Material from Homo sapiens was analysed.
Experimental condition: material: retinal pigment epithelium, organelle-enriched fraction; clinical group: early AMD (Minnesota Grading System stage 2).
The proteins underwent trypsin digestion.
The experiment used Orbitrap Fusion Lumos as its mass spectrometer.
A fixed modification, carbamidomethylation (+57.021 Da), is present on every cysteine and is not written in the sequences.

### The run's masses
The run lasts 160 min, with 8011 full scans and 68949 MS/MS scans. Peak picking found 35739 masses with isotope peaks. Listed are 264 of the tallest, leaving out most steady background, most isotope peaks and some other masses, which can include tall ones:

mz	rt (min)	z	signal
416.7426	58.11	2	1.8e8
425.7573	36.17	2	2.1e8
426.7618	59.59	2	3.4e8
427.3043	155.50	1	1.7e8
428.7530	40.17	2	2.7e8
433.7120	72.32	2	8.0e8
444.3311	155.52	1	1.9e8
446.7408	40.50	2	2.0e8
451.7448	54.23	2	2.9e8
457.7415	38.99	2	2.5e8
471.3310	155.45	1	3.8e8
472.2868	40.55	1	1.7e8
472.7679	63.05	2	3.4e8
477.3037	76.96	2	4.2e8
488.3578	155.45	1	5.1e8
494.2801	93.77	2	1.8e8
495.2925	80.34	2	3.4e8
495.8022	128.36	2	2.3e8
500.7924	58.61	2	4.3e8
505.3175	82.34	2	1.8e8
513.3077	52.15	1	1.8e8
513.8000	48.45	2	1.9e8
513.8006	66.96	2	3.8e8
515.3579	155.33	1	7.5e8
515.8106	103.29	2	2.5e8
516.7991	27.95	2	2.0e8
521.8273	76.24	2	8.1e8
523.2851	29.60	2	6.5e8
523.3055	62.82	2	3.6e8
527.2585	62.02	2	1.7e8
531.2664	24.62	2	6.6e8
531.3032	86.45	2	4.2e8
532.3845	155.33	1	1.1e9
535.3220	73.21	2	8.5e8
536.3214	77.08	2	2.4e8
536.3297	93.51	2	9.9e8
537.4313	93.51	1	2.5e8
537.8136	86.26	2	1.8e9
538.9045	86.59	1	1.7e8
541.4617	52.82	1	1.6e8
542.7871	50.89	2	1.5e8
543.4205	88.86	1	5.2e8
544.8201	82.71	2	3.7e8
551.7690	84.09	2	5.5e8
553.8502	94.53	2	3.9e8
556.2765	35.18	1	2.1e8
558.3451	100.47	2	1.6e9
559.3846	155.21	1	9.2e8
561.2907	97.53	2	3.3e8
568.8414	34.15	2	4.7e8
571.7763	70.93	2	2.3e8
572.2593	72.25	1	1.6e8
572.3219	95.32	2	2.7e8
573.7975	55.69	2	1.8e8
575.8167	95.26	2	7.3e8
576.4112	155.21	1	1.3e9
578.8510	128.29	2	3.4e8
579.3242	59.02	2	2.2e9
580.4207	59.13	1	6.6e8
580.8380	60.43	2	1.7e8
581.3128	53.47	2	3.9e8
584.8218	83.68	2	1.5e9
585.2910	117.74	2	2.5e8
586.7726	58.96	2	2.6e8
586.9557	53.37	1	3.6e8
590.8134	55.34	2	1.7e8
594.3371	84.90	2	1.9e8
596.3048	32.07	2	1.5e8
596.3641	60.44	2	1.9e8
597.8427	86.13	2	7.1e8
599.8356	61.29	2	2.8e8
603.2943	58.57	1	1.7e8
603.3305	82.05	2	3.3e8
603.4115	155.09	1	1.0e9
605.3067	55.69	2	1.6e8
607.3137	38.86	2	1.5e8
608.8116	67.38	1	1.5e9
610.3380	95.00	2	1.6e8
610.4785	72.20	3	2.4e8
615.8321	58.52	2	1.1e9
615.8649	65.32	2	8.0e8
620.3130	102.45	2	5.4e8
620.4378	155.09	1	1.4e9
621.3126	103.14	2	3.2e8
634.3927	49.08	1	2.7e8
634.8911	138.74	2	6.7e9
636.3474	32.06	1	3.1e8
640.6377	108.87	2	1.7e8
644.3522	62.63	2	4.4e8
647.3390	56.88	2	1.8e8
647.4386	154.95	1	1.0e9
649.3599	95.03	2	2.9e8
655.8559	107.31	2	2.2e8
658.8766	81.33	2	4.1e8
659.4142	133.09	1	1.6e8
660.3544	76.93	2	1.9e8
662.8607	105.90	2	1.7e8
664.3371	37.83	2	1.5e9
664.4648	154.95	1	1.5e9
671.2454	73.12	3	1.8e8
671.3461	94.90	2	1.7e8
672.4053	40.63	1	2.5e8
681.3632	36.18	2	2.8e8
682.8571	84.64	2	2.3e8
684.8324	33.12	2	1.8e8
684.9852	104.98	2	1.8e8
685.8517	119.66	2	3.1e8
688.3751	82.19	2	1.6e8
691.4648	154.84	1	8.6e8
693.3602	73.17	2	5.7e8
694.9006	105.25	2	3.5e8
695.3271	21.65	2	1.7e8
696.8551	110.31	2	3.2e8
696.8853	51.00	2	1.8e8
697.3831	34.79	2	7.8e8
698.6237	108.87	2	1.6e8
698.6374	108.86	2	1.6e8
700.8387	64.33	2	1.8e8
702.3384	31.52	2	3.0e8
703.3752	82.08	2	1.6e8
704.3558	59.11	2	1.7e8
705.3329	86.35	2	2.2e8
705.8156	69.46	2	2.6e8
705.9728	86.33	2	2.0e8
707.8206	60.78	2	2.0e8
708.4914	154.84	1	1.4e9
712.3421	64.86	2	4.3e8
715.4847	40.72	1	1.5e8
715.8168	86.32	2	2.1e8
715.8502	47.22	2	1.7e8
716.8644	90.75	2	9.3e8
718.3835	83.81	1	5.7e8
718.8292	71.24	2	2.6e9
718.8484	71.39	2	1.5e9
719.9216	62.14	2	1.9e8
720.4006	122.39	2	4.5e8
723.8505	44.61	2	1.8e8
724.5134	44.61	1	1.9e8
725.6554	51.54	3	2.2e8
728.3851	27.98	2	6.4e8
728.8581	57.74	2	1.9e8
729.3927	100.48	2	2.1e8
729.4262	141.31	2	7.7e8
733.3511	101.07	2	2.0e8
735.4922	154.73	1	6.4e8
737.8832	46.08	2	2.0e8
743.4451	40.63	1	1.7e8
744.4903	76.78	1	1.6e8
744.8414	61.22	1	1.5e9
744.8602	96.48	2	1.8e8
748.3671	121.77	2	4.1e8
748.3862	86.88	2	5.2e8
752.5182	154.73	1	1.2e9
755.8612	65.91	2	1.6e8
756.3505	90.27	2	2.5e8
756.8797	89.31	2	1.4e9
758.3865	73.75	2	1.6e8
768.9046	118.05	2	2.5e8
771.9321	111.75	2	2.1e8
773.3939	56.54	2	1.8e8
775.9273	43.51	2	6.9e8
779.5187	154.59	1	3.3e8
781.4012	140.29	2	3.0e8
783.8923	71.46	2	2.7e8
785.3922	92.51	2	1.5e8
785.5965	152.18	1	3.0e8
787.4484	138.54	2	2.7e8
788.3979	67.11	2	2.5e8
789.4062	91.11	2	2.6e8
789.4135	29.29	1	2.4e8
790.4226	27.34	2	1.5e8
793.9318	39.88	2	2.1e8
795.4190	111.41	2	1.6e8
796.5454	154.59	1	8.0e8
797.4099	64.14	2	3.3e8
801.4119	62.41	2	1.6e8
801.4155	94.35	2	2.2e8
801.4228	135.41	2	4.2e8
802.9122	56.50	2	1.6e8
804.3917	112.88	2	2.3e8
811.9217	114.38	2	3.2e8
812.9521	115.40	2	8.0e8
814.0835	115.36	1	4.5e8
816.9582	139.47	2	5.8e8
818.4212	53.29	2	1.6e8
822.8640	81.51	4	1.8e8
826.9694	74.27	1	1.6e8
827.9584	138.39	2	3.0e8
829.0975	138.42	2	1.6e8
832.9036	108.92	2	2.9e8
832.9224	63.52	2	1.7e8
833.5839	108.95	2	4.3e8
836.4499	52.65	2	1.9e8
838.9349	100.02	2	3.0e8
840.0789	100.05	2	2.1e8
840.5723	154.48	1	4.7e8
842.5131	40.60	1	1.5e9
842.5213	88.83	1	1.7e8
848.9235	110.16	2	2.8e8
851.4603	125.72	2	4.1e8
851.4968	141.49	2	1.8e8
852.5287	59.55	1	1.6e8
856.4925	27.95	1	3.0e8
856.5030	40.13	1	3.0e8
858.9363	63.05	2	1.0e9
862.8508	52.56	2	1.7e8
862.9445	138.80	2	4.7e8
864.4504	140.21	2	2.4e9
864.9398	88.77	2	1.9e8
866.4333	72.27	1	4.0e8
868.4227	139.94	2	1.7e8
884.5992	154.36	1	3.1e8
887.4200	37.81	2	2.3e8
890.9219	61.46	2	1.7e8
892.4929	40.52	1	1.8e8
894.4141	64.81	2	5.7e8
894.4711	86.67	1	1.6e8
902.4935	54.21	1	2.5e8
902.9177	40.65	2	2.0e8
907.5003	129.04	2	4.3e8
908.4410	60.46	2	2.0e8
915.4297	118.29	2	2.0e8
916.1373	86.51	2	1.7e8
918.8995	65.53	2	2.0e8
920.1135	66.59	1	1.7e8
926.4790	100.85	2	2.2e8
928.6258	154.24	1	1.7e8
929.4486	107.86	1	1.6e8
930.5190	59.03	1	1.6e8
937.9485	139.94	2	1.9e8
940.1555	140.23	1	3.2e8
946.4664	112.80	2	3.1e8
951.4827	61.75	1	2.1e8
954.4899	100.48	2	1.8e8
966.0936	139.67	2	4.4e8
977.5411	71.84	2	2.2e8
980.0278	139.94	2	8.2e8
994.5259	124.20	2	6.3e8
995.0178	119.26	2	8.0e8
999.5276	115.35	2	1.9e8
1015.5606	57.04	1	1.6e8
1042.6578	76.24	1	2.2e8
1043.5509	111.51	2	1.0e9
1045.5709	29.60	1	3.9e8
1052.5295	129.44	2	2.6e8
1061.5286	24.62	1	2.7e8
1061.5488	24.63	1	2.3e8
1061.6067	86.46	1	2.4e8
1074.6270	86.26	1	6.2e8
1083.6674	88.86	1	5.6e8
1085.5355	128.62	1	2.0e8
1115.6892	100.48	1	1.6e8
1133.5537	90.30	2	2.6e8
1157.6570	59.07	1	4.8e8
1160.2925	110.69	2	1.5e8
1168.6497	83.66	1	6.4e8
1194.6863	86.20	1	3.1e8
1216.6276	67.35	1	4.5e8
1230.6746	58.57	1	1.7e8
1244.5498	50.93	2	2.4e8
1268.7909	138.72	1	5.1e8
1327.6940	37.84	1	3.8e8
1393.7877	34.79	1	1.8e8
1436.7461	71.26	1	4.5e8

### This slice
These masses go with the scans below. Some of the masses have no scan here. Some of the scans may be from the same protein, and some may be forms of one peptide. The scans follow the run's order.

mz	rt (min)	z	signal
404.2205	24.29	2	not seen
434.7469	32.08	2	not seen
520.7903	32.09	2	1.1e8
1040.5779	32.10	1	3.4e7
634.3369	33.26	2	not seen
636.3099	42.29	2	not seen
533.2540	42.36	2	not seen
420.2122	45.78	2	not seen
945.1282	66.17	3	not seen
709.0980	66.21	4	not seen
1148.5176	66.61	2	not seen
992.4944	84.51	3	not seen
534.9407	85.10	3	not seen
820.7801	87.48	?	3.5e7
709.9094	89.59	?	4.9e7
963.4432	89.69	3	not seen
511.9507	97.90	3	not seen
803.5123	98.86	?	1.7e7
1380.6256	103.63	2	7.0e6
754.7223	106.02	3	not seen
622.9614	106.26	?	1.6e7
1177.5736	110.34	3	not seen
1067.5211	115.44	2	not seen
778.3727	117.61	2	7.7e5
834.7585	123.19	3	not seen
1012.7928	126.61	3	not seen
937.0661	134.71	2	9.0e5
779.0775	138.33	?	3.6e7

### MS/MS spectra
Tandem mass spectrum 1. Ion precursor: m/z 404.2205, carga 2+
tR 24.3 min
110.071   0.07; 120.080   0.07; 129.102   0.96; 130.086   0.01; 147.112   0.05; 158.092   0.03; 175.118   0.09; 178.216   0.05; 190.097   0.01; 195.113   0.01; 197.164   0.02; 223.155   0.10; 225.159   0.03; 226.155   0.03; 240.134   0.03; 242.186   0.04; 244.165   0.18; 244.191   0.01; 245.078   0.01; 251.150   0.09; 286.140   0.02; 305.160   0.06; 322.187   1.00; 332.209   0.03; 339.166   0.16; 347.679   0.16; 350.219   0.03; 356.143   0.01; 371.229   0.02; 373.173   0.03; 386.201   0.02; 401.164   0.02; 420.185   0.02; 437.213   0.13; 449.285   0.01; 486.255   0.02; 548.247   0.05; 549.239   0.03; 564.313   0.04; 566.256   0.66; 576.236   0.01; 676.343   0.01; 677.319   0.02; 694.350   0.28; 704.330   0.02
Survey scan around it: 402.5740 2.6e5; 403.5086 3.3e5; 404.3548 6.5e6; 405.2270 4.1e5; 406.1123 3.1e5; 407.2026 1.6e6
Interpreted peaks: imm. F = 120.080, y(1)-NH3 = 158.092, y(1) = 175.118, y(2)-NH3 = 305.160, y(2) = 322.187, y(6)-NH3++ = 339.166, y(6)++ = 347.679, b(4) = 373.173, b(5) = 486.255, y(6)-H2O = 676.343, y(6)-NH3 = 677.319, y(6) = 694.350
Likeliest peptide: LDSGIFR
Conf.: moderate
From: SID1 transmembrane family member 2 (SIDT2, Q8NBJ9), if the peptide is right

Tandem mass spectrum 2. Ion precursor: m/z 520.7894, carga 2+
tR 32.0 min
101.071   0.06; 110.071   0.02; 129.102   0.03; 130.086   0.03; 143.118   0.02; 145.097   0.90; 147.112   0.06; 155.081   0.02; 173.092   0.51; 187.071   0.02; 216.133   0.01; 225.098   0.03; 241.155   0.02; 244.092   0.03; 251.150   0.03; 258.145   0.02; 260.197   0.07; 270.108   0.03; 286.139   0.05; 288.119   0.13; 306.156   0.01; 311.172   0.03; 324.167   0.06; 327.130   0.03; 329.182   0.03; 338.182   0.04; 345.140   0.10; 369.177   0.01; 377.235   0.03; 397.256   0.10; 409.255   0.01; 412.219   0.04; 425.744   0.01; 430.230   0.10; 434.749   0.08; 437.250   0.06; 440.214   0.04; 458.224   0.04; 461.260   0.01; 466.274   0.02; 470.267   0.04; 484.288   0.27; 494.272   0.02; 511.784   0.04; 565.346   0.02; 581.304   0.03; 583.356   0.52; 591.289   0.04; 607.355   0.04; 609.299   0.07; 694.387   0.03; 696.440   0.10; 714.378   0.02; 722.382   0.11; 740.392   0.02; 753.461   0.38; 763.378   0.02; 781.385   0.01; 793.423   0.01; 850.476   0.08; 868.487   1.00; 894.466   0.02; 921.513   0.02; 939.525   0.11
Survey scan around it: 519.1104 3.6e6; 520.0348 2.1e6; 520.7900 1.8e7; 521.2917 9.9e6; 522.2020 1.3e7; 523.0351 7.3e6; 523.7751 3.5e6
Interpreted peaks: imm. H = 110.071, y(1)-H2O = 129.102, y(1)-NH3 = 130.086, a(2) = 145.097, y(1) = 147.112, b(2)-H2O = 155.081, b(2) = 173.092, int AD = 187.071, int SH = 225.098, int ADG = 244.092, int HL = 251.150, y(2) = 260.197, b(3)-H2O = 270.108, int DGI = 286.139, b(3) = 288.119, int VSH-H2O = 306.156, int VSH = 324.167, b(4)-H2O = 327.130, int SHL = 338.182, b(4) = 345.140, y(7)++ = 377.235, y(3) = 397.256, y(8)-H2O++ = 425.744, a(5) = 430.230, y(8)++ = 434.749, int IVSH = 437.250, b(5)-H2O = 440.214, b(5) = 458.224, y(9)-H2O++ = 461.260, y(4)-H2O = 466.274, y(9)++ = 470.267, y(4) = 484.288, parent-H2O++ = 511.784, y(5)-H2O = 565.346, y(5) = 583.356, y(6) = 696.440, y(7) = 753.461, b(8)-H2O = 763.378, b(8) = 781.385, y(8)-H2O = 850.476, y(8) = 868.487, b(9) = 894.466, y(9)-H2O = 921.513, y(9) = 939.525
Likeliest peptide: TADGIVSHLK
Conf.: very strong
From: Protein disulfide-isomerase A3 (PDIA3, P30101)

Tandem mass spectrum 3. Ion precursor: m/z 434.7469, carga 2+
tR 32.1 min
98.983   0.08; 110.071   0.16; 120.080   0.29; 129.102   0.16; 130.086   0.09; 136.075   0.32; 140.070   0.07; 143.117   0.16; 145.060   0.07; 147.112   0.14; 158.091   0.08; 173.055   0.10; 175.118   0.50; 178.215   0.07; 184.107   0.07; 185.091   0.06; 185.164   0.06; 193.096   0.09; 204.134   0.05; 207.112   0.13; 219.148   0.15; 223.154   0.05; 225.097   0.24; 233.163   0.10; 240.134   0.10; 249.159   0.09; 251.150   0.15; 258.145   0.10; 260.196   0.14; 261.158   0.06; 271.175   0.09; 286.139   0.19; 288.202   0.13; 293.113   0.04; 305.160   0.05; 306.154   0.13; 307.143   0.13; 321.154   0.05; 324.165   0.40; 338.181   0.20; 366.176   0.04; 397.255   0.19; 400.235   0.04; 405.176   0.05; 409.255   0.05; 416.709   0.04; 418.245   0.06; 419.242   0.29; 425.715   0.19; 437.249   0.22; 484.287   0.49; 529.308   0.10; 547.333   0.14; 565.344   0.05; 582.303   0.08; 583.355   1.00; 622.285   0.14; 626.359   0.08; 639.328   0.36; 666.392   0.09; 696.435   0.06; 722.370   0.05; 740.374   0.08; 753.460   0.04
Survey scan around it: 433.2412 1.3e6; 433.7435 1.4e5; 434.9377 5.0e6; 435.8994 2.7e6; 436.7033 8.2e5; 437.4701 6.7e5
Against scan 2, the neutral mass is about 172.09 Da lighter. Shared peaks include scan 2's y(1), y(2), y(3), y(4), y(5), y(6) and y(7). Moved by the same mass: scan 2's b(4) to 173.055 (b(2) here), b(5) to 286.139 (b(3) here).
Interpreted peaks: imm. H = 110.071, y(1)-H2O = 129.102, y(1)-NH3 = 130.086, a(2) = 145.060, y(1) = 147.112, b(2) = 173.055, a(3) = 258.145, y(2) = 260.196, b(3) = 286.139, int VSH-H2O = 306.154, int VSH = 324.165, int SHL = 338.181, y(3) = 397.255, int IVSH = 437.249, y(4) = 484.287, y(5)-H2O = 565.344, y(5) = 583.355, y(6) = 696.435, y(7) = 753.460
Likeliest peptide: DGIVSHLK
Conf.: very strong
From: Protein disulfide-isomerase A3 (PDIA3, P30101)

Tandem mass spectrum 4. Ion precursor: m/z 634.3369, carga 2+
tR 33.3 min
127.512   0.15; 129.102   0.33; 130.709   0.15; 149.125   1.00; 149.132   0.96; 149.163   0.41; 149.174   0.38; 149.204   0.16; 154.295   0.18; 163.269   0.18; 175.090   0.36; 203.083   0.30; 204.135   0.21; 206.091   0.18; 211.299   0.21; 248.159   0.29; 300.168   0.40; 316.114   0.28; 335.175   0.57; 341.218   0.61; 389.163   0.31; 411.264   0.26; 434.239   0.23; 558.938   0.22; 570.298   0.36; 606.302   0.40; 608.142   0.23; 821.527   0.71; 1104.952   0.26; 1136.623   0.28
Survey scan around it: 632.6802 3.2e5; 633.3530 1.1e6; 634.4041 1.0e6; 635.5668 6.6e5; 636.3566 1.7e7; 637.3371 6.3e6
Interpreted peaks: y(1)-H2O = 129.102, a(2) = 175.090, b(2) = 203.083, int AED = 316.114, y(3) = 341.218, y(8)++ = 411.264, y(8) = 821.527, y(11) = 1136.623
Likeliest peptide: MAEDPAALKPPK
Conf.: strong
From: Putative monooxygenase p33MONOX (KIAA1191, Q96A73)

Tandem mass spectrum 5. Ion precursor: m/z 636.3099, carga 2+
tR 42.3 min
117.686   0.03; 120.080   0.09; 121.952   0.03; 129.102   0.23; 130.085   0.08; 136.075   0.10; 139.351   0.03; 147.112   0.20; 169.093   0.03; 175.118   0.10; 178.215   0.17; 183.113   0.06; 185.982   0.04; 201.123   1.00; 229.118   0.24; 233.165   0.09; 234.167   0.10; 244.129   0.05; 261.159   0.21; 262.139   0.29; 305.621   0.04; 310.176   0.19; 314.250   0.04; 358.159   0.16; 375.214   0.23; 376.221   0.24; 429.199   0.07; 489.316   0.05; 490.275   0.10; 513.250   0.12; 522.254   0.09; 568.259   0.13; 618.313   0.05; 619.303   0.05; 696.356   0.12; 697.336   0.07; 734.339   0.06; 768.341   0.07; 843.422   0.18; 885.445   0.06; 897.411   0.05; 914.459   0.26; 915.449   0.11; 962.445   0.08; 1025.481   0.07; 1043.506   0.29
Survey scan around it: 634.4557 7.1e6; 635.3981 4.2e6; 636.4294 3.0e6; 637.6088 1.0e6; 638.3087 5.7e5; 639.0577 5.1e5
Interpreted peaks: imm. F = 120.080, y(1)-H2O = 129.102, y(1)-NH3 = 130.085, imm. Y = 136.075, y(1) = 147.112, a(2) = 201.123, b(2) = 229.118, y(2) = 310.176, b(3) = 358.159, b(4) = 429.199, y(8)-H2O++ = 513.250, y(8)++ = 522.254, y(4) = 568.259, y(5) = 696.356, y(6) = 843.422, y(7) = 914.459, b(8) = 962.445, y(8)-H2O = 1025.481, y(8) = 1043.506
Likeliest peptide: DIEAFKEEYK
Conf.: very strong
From: Intermembrane lipid transfer protein VPS13A (VPS13A, Q96RL7)

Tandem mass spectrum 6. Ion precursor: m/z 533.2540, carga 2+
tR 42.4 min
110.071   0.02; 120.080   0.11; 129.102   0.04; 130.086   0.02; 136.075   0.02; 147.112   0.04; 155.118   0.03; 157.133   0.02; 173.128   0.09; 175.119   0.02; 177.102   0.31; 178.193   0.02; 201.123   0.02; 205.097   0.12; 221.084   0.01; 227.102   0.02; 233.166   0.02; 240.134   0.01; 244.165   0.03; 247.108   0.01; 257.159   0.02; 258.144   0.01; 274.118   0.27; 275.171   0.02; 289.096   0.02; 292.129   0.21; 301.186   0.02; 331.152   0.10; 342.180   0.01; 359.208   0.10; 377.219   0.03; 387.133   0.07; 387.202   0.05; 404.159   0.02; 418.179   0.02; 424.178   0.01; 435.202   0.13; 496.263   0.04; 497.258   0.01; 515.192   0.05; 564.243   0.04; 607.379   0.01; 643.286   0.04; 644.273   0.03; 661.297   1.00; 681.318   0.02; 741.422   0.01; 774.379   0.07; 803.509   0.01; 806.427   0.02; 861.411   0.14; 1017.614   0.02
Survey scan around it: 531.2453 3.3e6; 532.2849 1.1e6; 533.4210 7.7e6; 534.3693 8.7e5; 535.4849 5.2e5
Interpreted peaks: imm. F = 120.080, y(1)-H2O = 129.102, y(1)-NH3 = 130.086, y(1) = 147.112, int SI-CO = 173.128, a(2) = 177.102, int SI = 201.123, b(2) = 205.097, int PE = 227.102, y(2)-H2O = 257.159, y(2)-NH3 = 258.144, b(3)-H2O = 274.118, y(2) = 275.171, int CQ = 289.096, b(3) = 292.129, y(5)++ = 331.152, int PEC = 387.133, b(4)-H2O = 387.202, y(3)-NH3 = 418.179, y(3) = 435.202, int PECQ = 515.192, y(4) = 564.243, y(5)-H2O = 643.286, y(5)-NH3 = 644.273, y(5) = 661.297, y(6) = 774.379, y(7) = 861.411
Likeliest peptide: GFSIPECQK
Conf.: very strong
From: Citrate synthase, mitochondrial (CS, O75390)

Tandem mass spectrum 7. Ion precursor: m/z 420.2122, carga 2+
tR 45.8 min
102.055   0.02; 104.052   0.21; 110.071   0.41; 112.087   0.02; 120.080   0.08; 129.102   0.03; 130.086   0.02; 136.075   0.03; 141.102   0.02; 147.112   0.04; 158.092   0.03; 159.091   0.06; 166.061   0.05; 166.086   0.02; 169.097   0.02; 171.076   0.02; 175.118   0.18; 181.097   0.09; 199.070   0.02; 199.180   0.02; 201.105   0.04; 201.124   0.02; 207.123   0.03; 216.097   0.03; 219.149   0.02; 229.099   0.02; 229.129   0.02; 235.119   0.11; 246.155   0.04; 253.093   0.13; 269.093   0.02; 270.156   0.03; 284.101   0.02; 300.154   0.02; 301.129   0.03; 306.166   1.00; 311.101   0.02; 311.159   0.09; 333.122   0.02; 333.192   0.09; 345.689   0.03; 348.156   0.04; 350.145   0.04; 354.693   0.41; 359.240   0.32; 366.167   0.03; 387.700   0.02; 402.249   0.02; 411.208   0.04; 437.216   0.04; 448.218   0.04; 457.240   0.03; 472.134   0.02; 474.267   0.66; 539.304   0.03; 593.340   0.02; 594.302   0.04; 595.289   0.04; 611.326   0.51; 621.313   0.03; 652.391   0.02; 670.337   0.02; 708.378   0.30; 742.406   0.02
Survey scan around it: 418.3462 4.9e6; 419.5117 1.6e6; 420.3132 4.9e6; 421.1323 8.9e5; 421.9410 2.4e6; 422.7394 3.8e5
Interpreted peaks: imm. M = 104.052, imm. H = 110.071, imm. R-NH3 = 112.087, y(1)-NH3 = 158.092, y(1) = 175.118, a(2) = 201.105, int PH-CO = 207.123, b(2) = 229.099, y(2)-NH3 = 229.129, int PH = 235.119, y(2) = 246.155, int HD = 253.093, int DLA = 300.154, y(5)++ = 306.166, y(6)-H2O++ = 345.689, int PHD = 350.145, y(6)++ = 354.693, y(3) = 359.240, parent-H2O++ = 411.208, int HDLA = 437.216, y(4)-NH3 = 457.240, y(4) = 474.267, y(5)-NH3 = 594.302, y(5) = 611.326, y(6) = 708.378
Likeliest peptide: MPHDLAR
Conf.: very strong
From: Trifunctional enzyme subunit beta, mitochondrial (HADHB, P55084)

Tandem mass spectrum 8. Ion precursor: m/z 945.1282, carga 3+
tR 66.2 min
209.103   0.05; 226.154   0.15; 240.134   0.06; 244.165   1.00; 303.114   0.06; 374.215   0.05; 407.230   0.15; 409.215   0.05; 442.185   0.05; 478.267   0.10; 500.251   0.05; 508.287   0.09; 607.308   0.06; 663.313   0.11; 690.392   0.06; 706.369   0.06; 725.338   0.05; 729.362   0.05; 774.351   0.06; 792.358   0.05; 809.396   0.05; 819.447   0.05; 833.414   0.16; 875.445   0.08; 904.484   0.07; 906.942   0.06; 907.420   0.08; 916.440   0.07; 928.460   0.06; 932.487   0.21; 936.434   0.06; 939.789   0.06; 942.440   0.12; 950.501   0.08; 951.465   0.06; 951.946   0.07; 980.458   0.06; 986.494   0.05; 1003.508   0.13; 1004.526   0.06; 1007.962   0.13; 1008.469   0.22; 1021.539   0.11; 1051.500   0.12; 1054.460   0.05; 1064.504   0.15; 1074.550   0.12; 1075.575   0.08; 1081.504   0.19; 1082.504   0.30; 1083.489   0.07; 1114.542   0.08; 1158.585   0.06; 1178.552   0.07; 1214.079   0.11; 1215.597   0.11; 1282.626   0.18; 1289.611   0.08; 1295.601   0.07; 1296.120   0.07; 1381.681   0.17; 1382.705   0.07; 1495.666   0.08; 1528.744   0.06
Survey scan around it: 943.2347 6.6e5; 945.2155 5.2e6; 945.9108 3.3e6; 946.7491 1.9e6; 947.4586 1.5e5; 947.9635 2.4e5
Interpreted peaks: int HA = 209.103, y(2)-H2O = 226.154, b(2)-H2O = 240.134, y(2) = 244.165, int AAC = 303.114, y(3) = 407.230, y(4) = 478.267, b(5) = 500.251, y(5) = 607.308, b(6) = 663.313, y(6) = 706.369, y(14)++ = 729.362, y(7) = 819.447, b(8) = 833.414, a(9) = 904.484, b(19)++ = 906.942, y(18)-NH3++ = 907.420, b(9) = 932.487, b(20)++ = 942.440, y(8) = 950.501, y(19)++ = 951.465, b(10)-NH3 = 986.494, b(10) = 1003.508, y(9)-NH3 = 1004.526, b(21)++ = 1007.962, b(21)++ isotope = 1008.469, y(9) = 1021.539, b(22)++ = 1064.504, b(11) = 1074.550, y(10) = 1158.585, b(24)++ = 1178.552, b(25)++ = 1214.079, y(11) = 1215.597, b(26)++ = 1295.601, y(13)-H2O = 1382.705, y(15) = 1528.744
Likeliest peptide: KEGGQYGLVAACAAGGQGHAMIVEAYPK
Conf.: very strong
From: Trifunctional enzyme subunit beta, mitochondrial (HADHB, P55084)

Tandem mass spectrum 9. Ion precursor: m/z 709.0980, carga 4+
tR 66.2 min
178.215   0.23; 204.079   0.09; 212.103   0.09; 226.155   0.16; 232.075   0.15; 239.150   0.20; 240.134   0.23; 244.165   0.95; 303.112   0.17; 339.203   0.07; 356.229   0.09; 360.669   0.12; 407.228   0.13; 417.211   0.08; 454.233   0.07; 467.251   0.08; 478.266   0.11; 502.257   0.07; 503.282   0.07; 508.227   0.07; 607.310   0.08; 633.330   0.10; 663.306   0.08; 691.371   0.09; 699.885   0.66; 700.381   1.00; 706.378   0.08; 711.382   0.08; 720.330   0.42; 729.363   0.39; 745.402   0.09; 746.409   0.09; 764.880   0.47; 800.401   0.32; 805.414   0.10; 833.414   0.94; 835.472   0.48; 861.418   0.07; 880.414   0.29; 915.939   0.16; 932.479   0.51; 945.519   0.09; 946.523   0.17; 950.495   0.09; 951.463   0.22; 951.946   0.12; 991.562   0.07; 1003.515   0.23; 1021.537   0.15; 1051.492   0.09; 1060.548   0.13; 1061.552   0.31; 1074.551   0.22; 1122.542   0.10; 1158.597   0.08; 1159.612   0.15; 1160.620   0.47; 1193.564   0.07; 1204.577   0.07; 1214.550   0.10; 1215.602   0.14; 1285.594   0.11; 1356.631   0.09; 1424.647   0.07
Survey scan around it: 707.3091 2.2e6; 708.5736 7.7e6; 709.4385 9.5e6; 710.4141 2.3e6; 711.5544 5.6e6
Same neutral mass as scan 8, in a different charge state and at about the same time. Shared peaks include scan 8's y(4), y(5), y(6), y(8), y(9), y(10), y(14)++ and y(19)++.
Interpreted peaks: int AC-CO = 204.079, y(2)-H2O = 226.155, int AC = 232.075, b(2)-H2O = 240.134, y(2) = 244.165, int AAC = 303.112, b(7)++ = 360.669, y(3) = 407.228, b(8)++ = 417.211, y(4) = 478.266, b(10)++ = 502.257, y(5) = 607.310, b(6) = 663.306, y(6) = 706.378, b(7) = 720.330, y(14)++ = 729.363, y(15)++ = 764.880, y(16)++ = 800.401, a(8) = 805.414, b(8) = 833.414, y(17)++ = 880.414, y(18)++ = 915.939, b(9) = 932.479, y(8) = 950.495, y(19)++ = 951.463, b(10) = 1003.515, y(9) = 1021.537, b(11) = 1074.551, y(10) = 1158.597
Likeliest peptide: KEGGQYGLVAACAAGGQGHAMIVEAYPK
Conf.: very strong
From: Trifunctional enzyme subunit beta, mitochondrial (HADHB, P55084)

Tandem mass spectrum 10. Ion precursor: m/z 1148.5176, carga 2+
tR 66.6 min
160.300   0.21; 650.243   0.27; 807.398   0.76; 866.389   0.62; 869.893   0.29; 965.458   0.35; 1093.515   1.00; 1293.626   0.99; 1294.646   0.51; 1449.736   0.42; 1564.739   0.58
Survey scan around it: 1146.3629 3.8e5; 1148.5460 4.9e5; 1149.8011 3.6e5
Interpreted peaks: y(8) = 866.389, y(9) = 965.458, y(11) = 1093.515, y(13) = 1293.626, y(15) = 1449.736, y(16) = 1564.739
Likeliest peptide: WEDGSRDGVSLGAVSSTEEASR at M+1
Conf.: strong
From: Small integral membrane protein 1 (SMIM1, B2RUZ4)

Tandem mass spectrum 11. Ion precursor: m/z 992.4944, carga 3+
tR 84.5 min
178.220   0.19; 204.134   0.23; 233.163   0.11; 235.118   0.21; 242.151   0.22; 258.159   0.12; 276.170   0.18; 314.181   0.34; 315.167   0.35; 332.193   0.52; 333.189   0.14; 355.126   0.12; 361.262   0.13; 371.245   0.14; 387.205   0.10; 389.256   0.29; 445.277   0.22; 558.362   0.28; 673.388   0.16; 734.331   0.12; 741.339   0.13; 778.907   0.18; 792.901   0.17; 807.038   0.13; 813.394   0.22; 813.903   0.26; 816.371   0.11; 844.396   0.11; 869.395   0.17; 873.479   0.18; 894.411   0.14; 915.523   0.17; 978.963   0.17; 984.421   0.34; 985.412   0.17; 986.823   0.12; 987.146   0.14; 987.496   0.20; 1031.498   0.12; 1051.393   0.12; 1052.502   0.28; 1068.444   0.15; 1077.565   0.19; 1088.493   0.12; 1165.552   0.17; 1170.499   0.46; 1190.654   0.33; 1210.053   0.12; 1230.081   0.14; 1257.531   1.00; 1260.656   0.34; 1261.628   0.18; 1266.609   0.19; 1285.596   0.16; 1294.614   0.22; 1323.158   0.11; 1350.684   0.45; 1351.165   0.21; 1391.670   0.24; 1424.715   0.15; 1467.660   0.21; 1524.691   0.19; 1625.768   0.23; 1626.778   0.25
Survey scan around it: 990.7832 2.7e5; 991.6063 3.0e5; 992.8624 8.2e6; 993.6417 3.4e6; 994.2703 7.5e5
Interpreted peaks: y(2) = 204.134, int PH = 235.118, int IQ = 242.151, b(2)-H2O = 258.159, b(2) = 276.170, y(3)-H2O = 314.181, y(3)-NH3 = 315.167, y(3) = 332.193, a(3) = 361.262, b(3)-H2O = 371.245, b(3) = 389.256, y(4) = 445.277, y(5) = 558.362, y(6) = 673.388, b(13)++ = 792.901, y(14)++ = 813.394, y(14)++ isotope = 813.903, b(7) = 873.479, y(8) = 915.523, parent-NH3+++ = 986.823, b(9) = 1077.565, y(20)++ = 1165.552, b(10) = 1190.654, y(21)++ = 1230.081, y(11) = 1260.656, y(22)-NH3++ = 1285.596, b(11) = 1350.684, y(12) = 1391.670, y(14) = 1625.768, y(14) isotope = 1626.778
Likeliest peptide: KFIQENIFGICPHMTEDNKDLIQGK
Conf.: very strong
From: Protein disulfide-isomerase A3 (PDIA3, P30101)

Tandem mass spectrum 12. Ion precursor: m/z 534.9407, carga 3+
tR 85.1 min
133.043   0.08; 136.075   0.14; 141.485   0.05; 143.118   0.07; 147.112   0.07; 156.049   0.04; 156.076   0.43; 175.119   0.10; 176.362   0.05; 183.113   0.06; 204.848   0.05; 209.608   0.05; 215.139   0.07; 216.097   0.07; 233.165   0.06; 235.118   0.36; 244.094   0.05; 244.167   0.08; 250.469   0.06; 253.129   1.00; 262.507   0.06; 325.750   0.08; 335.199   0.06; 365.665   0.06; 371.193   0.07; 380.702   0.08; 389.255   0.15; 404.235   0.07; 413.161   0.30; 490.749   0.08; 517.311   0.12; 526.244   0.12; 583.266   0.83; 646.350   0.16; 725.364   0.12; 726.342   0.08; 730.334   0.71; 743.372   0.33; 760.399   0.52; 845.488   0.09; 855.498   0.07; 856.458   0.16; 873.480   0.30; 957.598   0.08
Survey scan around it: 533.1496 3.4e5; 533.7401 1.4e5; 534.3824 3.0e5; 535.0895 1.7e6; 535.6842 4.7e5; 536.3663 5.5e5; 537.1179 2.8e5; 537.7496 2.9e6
Interpreted peaks: imm. C(cam) = 133.043, y(1) = 156.076, int EN-CO = 216.097, y(2)-H2O = 235.118, int EN = 244.094, y(2) = 253.129, y(6)++ = 365.665, int IQE = 371.193, b(6)++ = 380.702, b(3) = 389.255, y(3) = 413.161, b(4) = 517.311, y(4) = 526.244, y(5) = 583.266, b(5) = 646.350, y(6) = 730.334, b(6)-NH3 = 743.372, b(6) = 760.399, a(7) = 845.488, b(7)-NH3 = 856.458, b(7) = 873.480
Likeliest peptide: KFIQENIFGICPH
Conf.: very strong
From: Protein disulfide-isomerase A3 (PDIA3, P30101)

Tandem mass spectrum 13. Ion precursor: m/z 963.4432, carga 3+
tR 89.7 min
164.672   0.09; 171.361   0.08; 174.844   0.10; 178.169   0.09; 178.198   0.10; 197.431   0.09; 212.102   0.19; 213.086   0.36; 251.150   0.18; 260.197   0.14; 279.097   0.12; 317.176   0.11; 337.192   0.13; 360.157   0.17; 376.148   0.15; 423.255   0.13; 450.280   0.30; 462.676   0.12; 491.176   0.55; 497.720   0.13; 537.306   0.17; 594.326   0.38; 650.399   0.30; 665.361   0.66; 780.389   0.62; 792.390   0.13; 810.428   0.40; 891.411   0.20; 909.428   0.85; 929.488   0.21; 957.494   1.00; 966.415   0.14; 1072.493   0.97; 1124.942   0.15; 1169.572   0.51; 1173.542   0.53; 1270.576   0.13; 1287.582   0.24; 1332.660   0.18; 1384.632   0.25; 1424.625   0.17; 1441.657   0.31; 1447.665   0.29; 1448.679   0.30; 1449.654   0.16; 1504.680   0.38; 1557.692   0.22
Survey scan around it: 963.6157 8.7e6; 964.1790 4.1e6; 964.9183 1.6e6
Interpreted peaks: int PN = 212.102, int PD = 213.086, int HL = 251.150, y(2) = 260.197, int DY = 279.097, b(3) = 337.192, int FPD = 360.157, int PDY = 376.148, y(3) = 423.255, b(4) = 450.280, int PDYD = 491.176, b(5) = 537.306, y(5) = 594.326, b(6) = 650.399, y(6) = 665.361, y(7) = 780.389, b(7) = 810.428, y(8)-H2O = 891.411, y(8) = 909.428, b(8) = 957.494, y(17)++ = 966.415, y(9) = 1072.493, b(10) = 1169.572, y(10) = 1173.542, y(11) = 1287.582, y(12) = 1384.632, y(13)-NH3 = 1424.625, y(13) = 1441.657, b(12) = 1447.665, b(12) isotope = 1448.679, b(13) = 1504.680
Likeliest peptide: KAHLSICFPDYDGPNTYEDAGNYIK
Conf.: very strong
From: Guanine nucleotide-binding protein G(t) subunit alpha-1 (GNAT1, P11488)

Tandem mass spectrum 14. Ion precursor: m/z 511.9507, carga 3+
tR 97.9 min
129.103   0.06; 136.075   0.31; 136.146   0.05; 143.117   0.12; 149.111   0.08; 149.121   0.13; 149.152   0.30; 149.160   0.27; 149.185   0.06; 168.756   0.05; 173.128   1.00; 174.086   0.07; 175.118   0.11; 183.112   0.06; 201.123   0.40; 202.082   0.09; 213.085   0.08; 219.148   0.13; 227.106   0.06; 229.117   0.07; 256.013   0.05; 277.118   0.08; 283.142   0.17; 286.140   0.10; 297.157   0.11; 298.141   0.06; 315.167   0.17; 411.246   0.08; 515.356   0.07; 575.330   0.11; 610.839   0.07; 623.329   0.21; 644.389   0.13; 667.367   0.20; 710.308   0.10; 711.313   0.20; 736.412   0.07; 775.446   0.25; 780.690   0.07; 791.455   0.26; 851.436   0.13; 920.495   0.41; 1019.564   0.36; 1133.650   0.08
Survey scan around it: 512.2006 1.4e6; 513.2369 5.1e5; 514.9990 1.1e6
Interpreted peaks: y(1)-H2O = 129.103, a(2) = 173.128, int NS-CO = 174.086, b(2)-H2O = 183.112, b(2) = 201.123, int NS = 202.082, int VE = 229.117, int EF = 277.118, b(3)-H2O = 297.157, b(3)-NH3 = 298.141, b(3) = 315.167, y(5) = 644.389, y(11)++ = 667.367, y(6) = 791.455, y(7) = 920.495, y(8) = 1019.564
Likeliest peptide: TVNSIVEFFRPPK
Conf.: very strong
From: Intermembrane lipid transfer protein VPS13A (VPS13A, Q96RL7)

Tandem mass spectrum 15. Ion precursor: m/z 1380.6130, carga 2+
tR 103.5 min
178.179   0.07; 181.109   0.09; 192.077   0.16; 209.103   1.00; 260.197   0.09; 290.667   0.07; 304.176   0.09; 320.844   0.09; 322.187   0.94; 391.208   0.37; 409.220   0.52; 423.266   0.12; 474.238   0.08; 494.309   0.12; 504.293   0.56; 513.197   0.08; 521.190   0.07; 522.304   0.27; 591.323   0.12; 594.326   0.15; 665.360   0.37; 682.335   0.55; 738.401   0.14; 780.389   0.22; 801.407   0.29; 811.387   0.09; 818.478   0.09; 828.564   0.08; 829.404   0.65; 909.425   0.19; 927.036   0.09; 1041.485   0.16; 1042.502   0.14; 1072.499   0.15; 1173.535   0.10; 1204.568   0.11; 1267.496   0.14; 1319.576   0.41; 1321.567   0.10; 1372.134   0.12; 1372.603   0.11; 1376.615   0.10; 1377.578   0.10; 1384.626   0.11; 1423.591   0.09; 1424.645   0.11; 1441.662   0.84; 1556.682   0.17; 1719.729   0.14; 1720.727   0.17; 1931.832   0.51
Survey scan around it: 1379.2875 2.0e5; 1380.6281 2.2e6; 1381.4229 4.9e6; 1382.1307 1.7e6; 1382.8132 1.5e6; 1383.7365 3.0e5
Against scan 13, this peptide measures about 128.10 Da lighter. Recurring here: scan 13's y(5), y(6), y(7), y(8), y(9), y(10), y(12) and y(13). Moved by the same mass: that scan's b(3) to 209.103 (b(2) here), b(4) to 322.187 (b(3) here), b(5) to 409.220 (b(4) here), b(6) to 522.304 (b(5) here), b(7) to 682.335 (b(6) here).
Interpreted peaks: a(2) = 181.109, b(2) = 209.103, y(2) = 260.197, b(3)-H2O = 304.176, b(3) = 322.187, b(4)-H2O = 391.208, b(4) = 409.220, y(3) = 423.266, int LSIC = 474.238, a(5) = 494.309, b(5)-H2O = 504.293, b(5) = 522.304, y(5) = 594.326, y(6) = 665.360, b(6) = 682.335, y(7) = 780.389, a(7) = 801.407, b(7)-H2O = 811.387, b(7) = 829.404, y(8) = 909.425, b(9) = 1041.485, y(9) = 1072.499, y(10) = 1173.535, b(11) = 1319.576, y(12) = 1384.626, y(13)-NH3 = 1424.645, y(13) = 1441.662, y(14) = 1556.682, y(15) = 1719.729, y(15) isotope = 1720.727, y(17) = 1931.832
Likeliest peptide: AHLSICFPDYDGPNTYEDAGNYIK
Conf.: very strong
From: Guanine nucleotide-binding protein G(t) subunit alpha-1 (GNAT1, P11488)

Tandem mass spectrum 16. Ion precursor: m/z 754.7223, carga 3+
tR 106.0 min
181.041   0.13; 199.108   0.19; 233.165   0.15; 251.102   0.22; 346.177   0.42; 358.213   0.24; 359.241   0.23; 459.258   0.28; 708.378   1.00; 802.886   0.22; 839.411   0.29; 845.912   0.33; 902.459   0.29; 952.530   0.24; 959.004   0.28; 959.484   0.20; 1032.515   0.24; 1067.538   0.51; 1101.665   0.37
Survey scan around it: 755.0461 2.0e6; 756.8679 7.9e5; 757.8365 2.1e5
Interpreted peaks: b(2) = 199.108, int SY = 251.102, b(3) = 346.177, int PFL = 358.213, y(3) = 359.241, b(4) = 459.258, y(6) = 708.378, y(7) = 839.411, y(15)++ = 845.912, y(16)++ = 902.459, y(17)++ = 959.004, y(18)++ = 1032.515, b(10) = 1067.538
Likeliest peptide: TPFLLSGTSYKDLMPHDLAR
Conf.: strong
From: Trifunctional enzyme subunit beta, mitochondrial (HADHB, P55084)

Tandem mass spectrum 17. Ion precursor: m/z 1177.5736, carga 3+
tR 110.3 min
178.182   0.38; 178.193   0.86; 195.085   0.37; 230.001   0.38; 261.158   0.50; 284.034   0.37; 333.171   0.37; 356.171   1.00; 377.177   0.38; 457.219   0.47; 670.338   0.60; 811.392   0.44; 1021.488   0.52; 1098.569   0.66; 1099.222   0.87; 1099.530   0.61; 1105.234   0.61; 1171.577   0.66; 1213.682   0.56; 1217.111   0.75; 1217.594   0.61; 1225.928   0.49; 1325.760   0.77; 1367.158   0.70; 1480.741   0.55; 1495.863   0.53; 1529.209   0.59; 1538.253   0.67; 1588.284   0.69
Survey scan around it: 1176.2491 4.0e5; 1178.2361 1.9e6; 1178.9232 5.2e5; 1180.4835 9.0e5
Interpreted peaks: y(2) = 261.158, b(3) = 356.171, b(4) = 457.219, b(6) = 670.338, b(10) = 1098.569, parent-H2O+++ = 1171.577, y(21)++ = 1217.111, y(11) = 1325.760, y(26)++ = 1480.741, y(13) = 1495.863, y(28)++ = 1588.284
Likeliest peptide: FAHTNVESLVNEYDDN[Deamidated]GEGIILFRPSHLTNK
Conf.: moderate
Other contenders: FAHTNVESLVN[Deamidated]EYDDNGEGIILFRPSHLTNK, very weak; FAHTNVESLVNEYDDNGEGIILFRPSHLTN[Deamidated]K, very weak
These differ only in where the modification sits.
From: Protein disulfide-isomerase A3 (PDIA3, P30101), if the peptide is right

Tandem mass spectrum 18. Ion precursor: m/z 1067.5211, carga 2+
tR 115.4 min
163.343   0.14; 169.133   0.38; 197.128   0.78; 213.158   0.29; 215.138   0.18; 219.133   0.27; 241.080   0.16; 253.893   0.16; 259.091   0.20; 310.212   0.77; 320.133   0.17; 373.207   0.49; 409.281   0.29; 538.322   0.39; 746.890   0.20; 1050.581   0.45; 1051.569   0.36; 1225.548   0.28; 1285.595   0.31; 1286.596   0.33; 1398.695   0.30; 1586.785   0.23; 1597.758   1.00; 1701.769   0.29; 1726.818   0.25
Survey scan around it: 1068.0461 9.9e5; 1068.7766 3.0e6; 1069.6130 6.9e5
Interpreted peaks: y(2) = 219.133, b(2)-H2O = 241.080, b(2) = 259.091, b(10) = 1285.595, b(10) isotope = 1286.596, b(11) = 1398.695, b(13) = 1586.785, b(14) = 1701.769
Likeliest peptide: EELEEEQRIELTSDLTSL
Conf.: strong
From: Isoform 3 of Matrix-remodeling-associated protein 7 (MXRA7, P84157-3)

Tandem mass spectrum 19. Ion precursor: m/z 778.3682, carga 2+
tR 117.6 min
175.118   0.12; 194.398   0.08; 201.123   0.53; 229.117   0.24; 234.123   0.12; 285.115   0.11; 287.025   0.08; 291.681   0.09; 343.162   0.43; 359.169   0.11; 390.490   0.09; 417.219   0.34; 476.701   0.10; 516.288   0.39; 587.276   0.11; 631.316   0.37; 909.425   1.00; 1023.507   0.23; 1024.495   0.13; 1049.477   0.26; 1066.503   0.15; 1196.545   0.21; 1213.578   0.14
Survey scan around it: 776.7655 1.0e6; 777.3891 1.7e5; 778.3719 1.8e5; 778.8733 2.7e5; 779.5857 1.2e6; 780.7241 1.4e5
Interpreted peaks: y(1) = 175.118, a(2) = 201.123, b(2) = 229.117, b(3) = 343.162, y(4) = 417.219, y(5) = 516.288, y(6) = 631.316, y(8) = 909.425, y(9)-NH3 = 1049.477, y(9) = 1066.503, b(10) = 1196.545, y(10) = 1213.578
Likeliest peptide: DLNFR[Deamidated]MFDVGGQR
Conf.: strong
From: Guanine nucleotide-binding protein G(t) subunit alpha-1 (GNAT1, P11488) (or a close relative)

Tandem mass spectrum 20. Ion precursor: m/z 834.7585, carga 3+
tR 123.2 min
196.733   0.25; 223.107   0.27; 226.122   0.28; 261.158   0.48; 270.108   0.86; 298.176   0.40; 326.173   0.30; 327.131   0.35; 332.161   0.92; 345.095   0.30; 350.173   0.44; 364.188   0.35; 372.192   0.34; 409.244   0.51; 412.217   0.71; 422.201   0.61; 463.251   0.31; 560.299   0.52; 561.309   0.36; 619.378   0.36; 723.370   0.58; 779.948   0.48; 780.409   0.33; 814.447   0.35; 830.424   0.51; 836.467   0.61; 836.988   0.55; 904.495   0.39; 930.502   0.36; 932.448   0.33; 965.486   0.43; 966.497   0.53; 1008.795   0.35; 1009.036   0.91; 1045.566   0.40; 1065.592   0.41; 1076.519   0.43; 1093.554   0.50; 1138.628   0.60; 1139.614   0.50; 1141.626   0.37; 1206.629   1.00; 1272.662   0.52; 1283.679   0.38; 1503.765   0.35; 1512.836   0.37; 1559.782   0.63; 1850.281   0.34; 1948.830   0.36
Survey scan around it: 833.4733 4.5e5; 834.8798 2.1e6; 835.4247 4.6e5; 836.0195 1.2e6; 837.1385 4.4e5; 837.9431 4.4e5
Interpreted peaks: b(3) = 270.108, int DLP = 326.173, b(4) = 327.131, y(3) = 409.244, b(5)-H2O = 422.201, y(10)-NH3++ = 561.309, y(5) = 619.378, y(13)++ = 723.370, y(15)++ = 780.409, y(10) = 1138.628, y(15) = 1559.782
Likeliest peptide: GPDGLGFSIVGGYGSPHGDLPIYVK
Conf.: strong
From: Multiple PDZ domain protein (MPDZ, O75970)

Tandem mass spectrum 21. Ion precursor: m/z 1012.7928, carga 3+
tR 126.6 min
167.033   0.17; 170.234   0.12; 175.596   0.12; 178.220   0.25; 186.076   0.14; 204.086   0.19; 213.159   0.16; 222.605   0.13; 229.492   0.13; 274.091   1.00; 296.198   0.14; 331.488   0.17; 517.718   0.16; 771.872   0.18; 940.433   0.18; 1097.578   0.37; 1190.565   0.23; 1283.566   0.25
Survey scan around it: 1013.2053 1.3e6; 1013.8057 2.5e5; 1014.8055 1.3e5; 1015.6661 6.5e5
Interpreted peaks: -
Likeliest peptide: no peptide assigned

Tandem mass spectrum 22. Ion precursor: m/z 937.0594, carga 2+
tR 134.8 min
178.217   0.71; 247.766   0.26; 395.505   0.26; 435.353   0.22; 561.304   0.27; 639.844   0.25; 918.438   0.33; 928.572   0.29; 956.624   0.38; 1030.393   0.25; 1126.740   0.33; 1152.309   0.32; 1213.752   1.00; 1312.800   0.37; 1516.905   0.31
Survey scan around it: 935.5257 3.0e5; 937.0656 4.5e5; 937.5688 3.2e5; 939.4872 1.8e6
Interpreted peaks: b(6) = 561.304, y(9) = 956.624, y(11) = 1126.740, y(12) = 1213.752, y(13) = 1312.800, y(15) = 1516.905
Likeliest peptide: GLVSGFVSGITGIVTKPIK
Conf.: strong
From: Intermembrane lipid transfer protein VPS13A (VPS13A, Q96RL7)

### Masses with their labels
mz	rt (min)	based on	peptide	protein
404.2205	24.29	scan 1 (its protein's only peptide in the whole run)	LDSGIFR (uncertain)	SIDT2, if the peptide is right (rests on one peptide)
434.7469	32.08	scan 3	DGIVSHLK	PDIA3
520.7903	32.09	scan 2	TADGIVSHLK	PDIA3
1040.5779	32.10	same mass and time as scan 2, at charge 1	TADGIVSHLK	PDIA3
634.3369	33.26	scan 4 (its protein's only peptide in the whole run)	MAEDPAALKPPK	KIAA1191 (rests on one peptide)
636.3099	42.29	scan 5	DIEAFKEEYK	VPS13A
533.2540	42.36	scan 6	GFSIPECQK	CS
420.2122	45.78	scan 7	MPHDLAR	HADHB
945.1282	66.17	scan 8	KEGGQYGLVAACAAGGQGHAMIVEAYPK	HADHB
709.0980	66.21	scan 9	KEGGQYGLVAACAAGGQGHAMIVEAYPK	HADHB
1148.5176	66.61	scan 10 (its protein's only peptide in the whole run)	WEDGSRDGVSLGAVSSTEEASR at M+1	SMIM1 (rests on one peptide)
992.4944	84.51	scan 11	KFIQENIFGICPHMTEDNKDLIQGK	PDIA3
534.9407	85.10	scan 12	KFIQENIFGICPH	PDIA3
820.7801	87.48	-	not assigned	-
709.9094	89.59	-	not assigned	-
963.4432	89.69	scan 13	KAHLSICFPDYDGPNTYEDAGNYIK	GNAT1
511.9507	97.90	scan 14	TVNSIVEFFRPPK	VPS13A
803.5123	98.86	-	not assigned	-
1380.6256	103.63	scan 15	AHLSICFPDYDGPNTYEDAGNYIK	GNAT1
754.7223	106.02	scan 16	TPFLLSGTSYKDLMPHDLAR	HADHB
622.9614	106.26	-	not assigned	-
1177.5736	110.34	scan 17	FAHTNVESLVNEYDDN[Deamidated]GEGIILFRPSHLTNK (uncertain)	PDIA3, if the peptide is right
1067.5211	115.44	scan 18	EELEEEQRIELTSDLTSL	MXRA7
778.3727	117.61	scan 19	DLNFR[Deamidated]MFDVGGQR	GNAT1 (or a close relative)
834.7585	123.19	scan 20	GPDGLGFSIVGGYGSPHGDLPIYVK	MPDZ
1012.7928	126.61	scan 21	not assigned	-
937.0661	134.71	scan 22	GLVSGFVSGITGIVTKPIK	VPS13A
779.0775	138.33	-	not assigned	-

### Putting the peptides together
- Scans 2, 3, 11 and 12: 4 peptides of Protein disulfide-isomerase A3 (PDIA3, P30101). These scans cover residues 120-129 and 234-258 of its 505 residues. Scan 17 may belong here too.
- Scans 5, 14 and 22: 3 peptides of Intermembrane lipid transfer protein VPS13A (VPS13A, Q96RL7). These scans cover residues 597-609, 2744-2753 and 2966-2984 of its 3174 residues.
- Scans 7, 8, 9 and 16: 3 peptides of Trifunctional enzyme subunit beta, mitochondrial (HADHB, P55084). These scans cover residues 62-81 and 447-474 of its 474 residues.
- Scans 13, 15 and 19: 3 peptides of Guanine nucleotide-binding protein G(t) subunit alpha-1 (GNAT1, P11488). These scans cover residues 189-201 and 276-300 of its 350 residues. 1 of the peptides could also come from a close relative.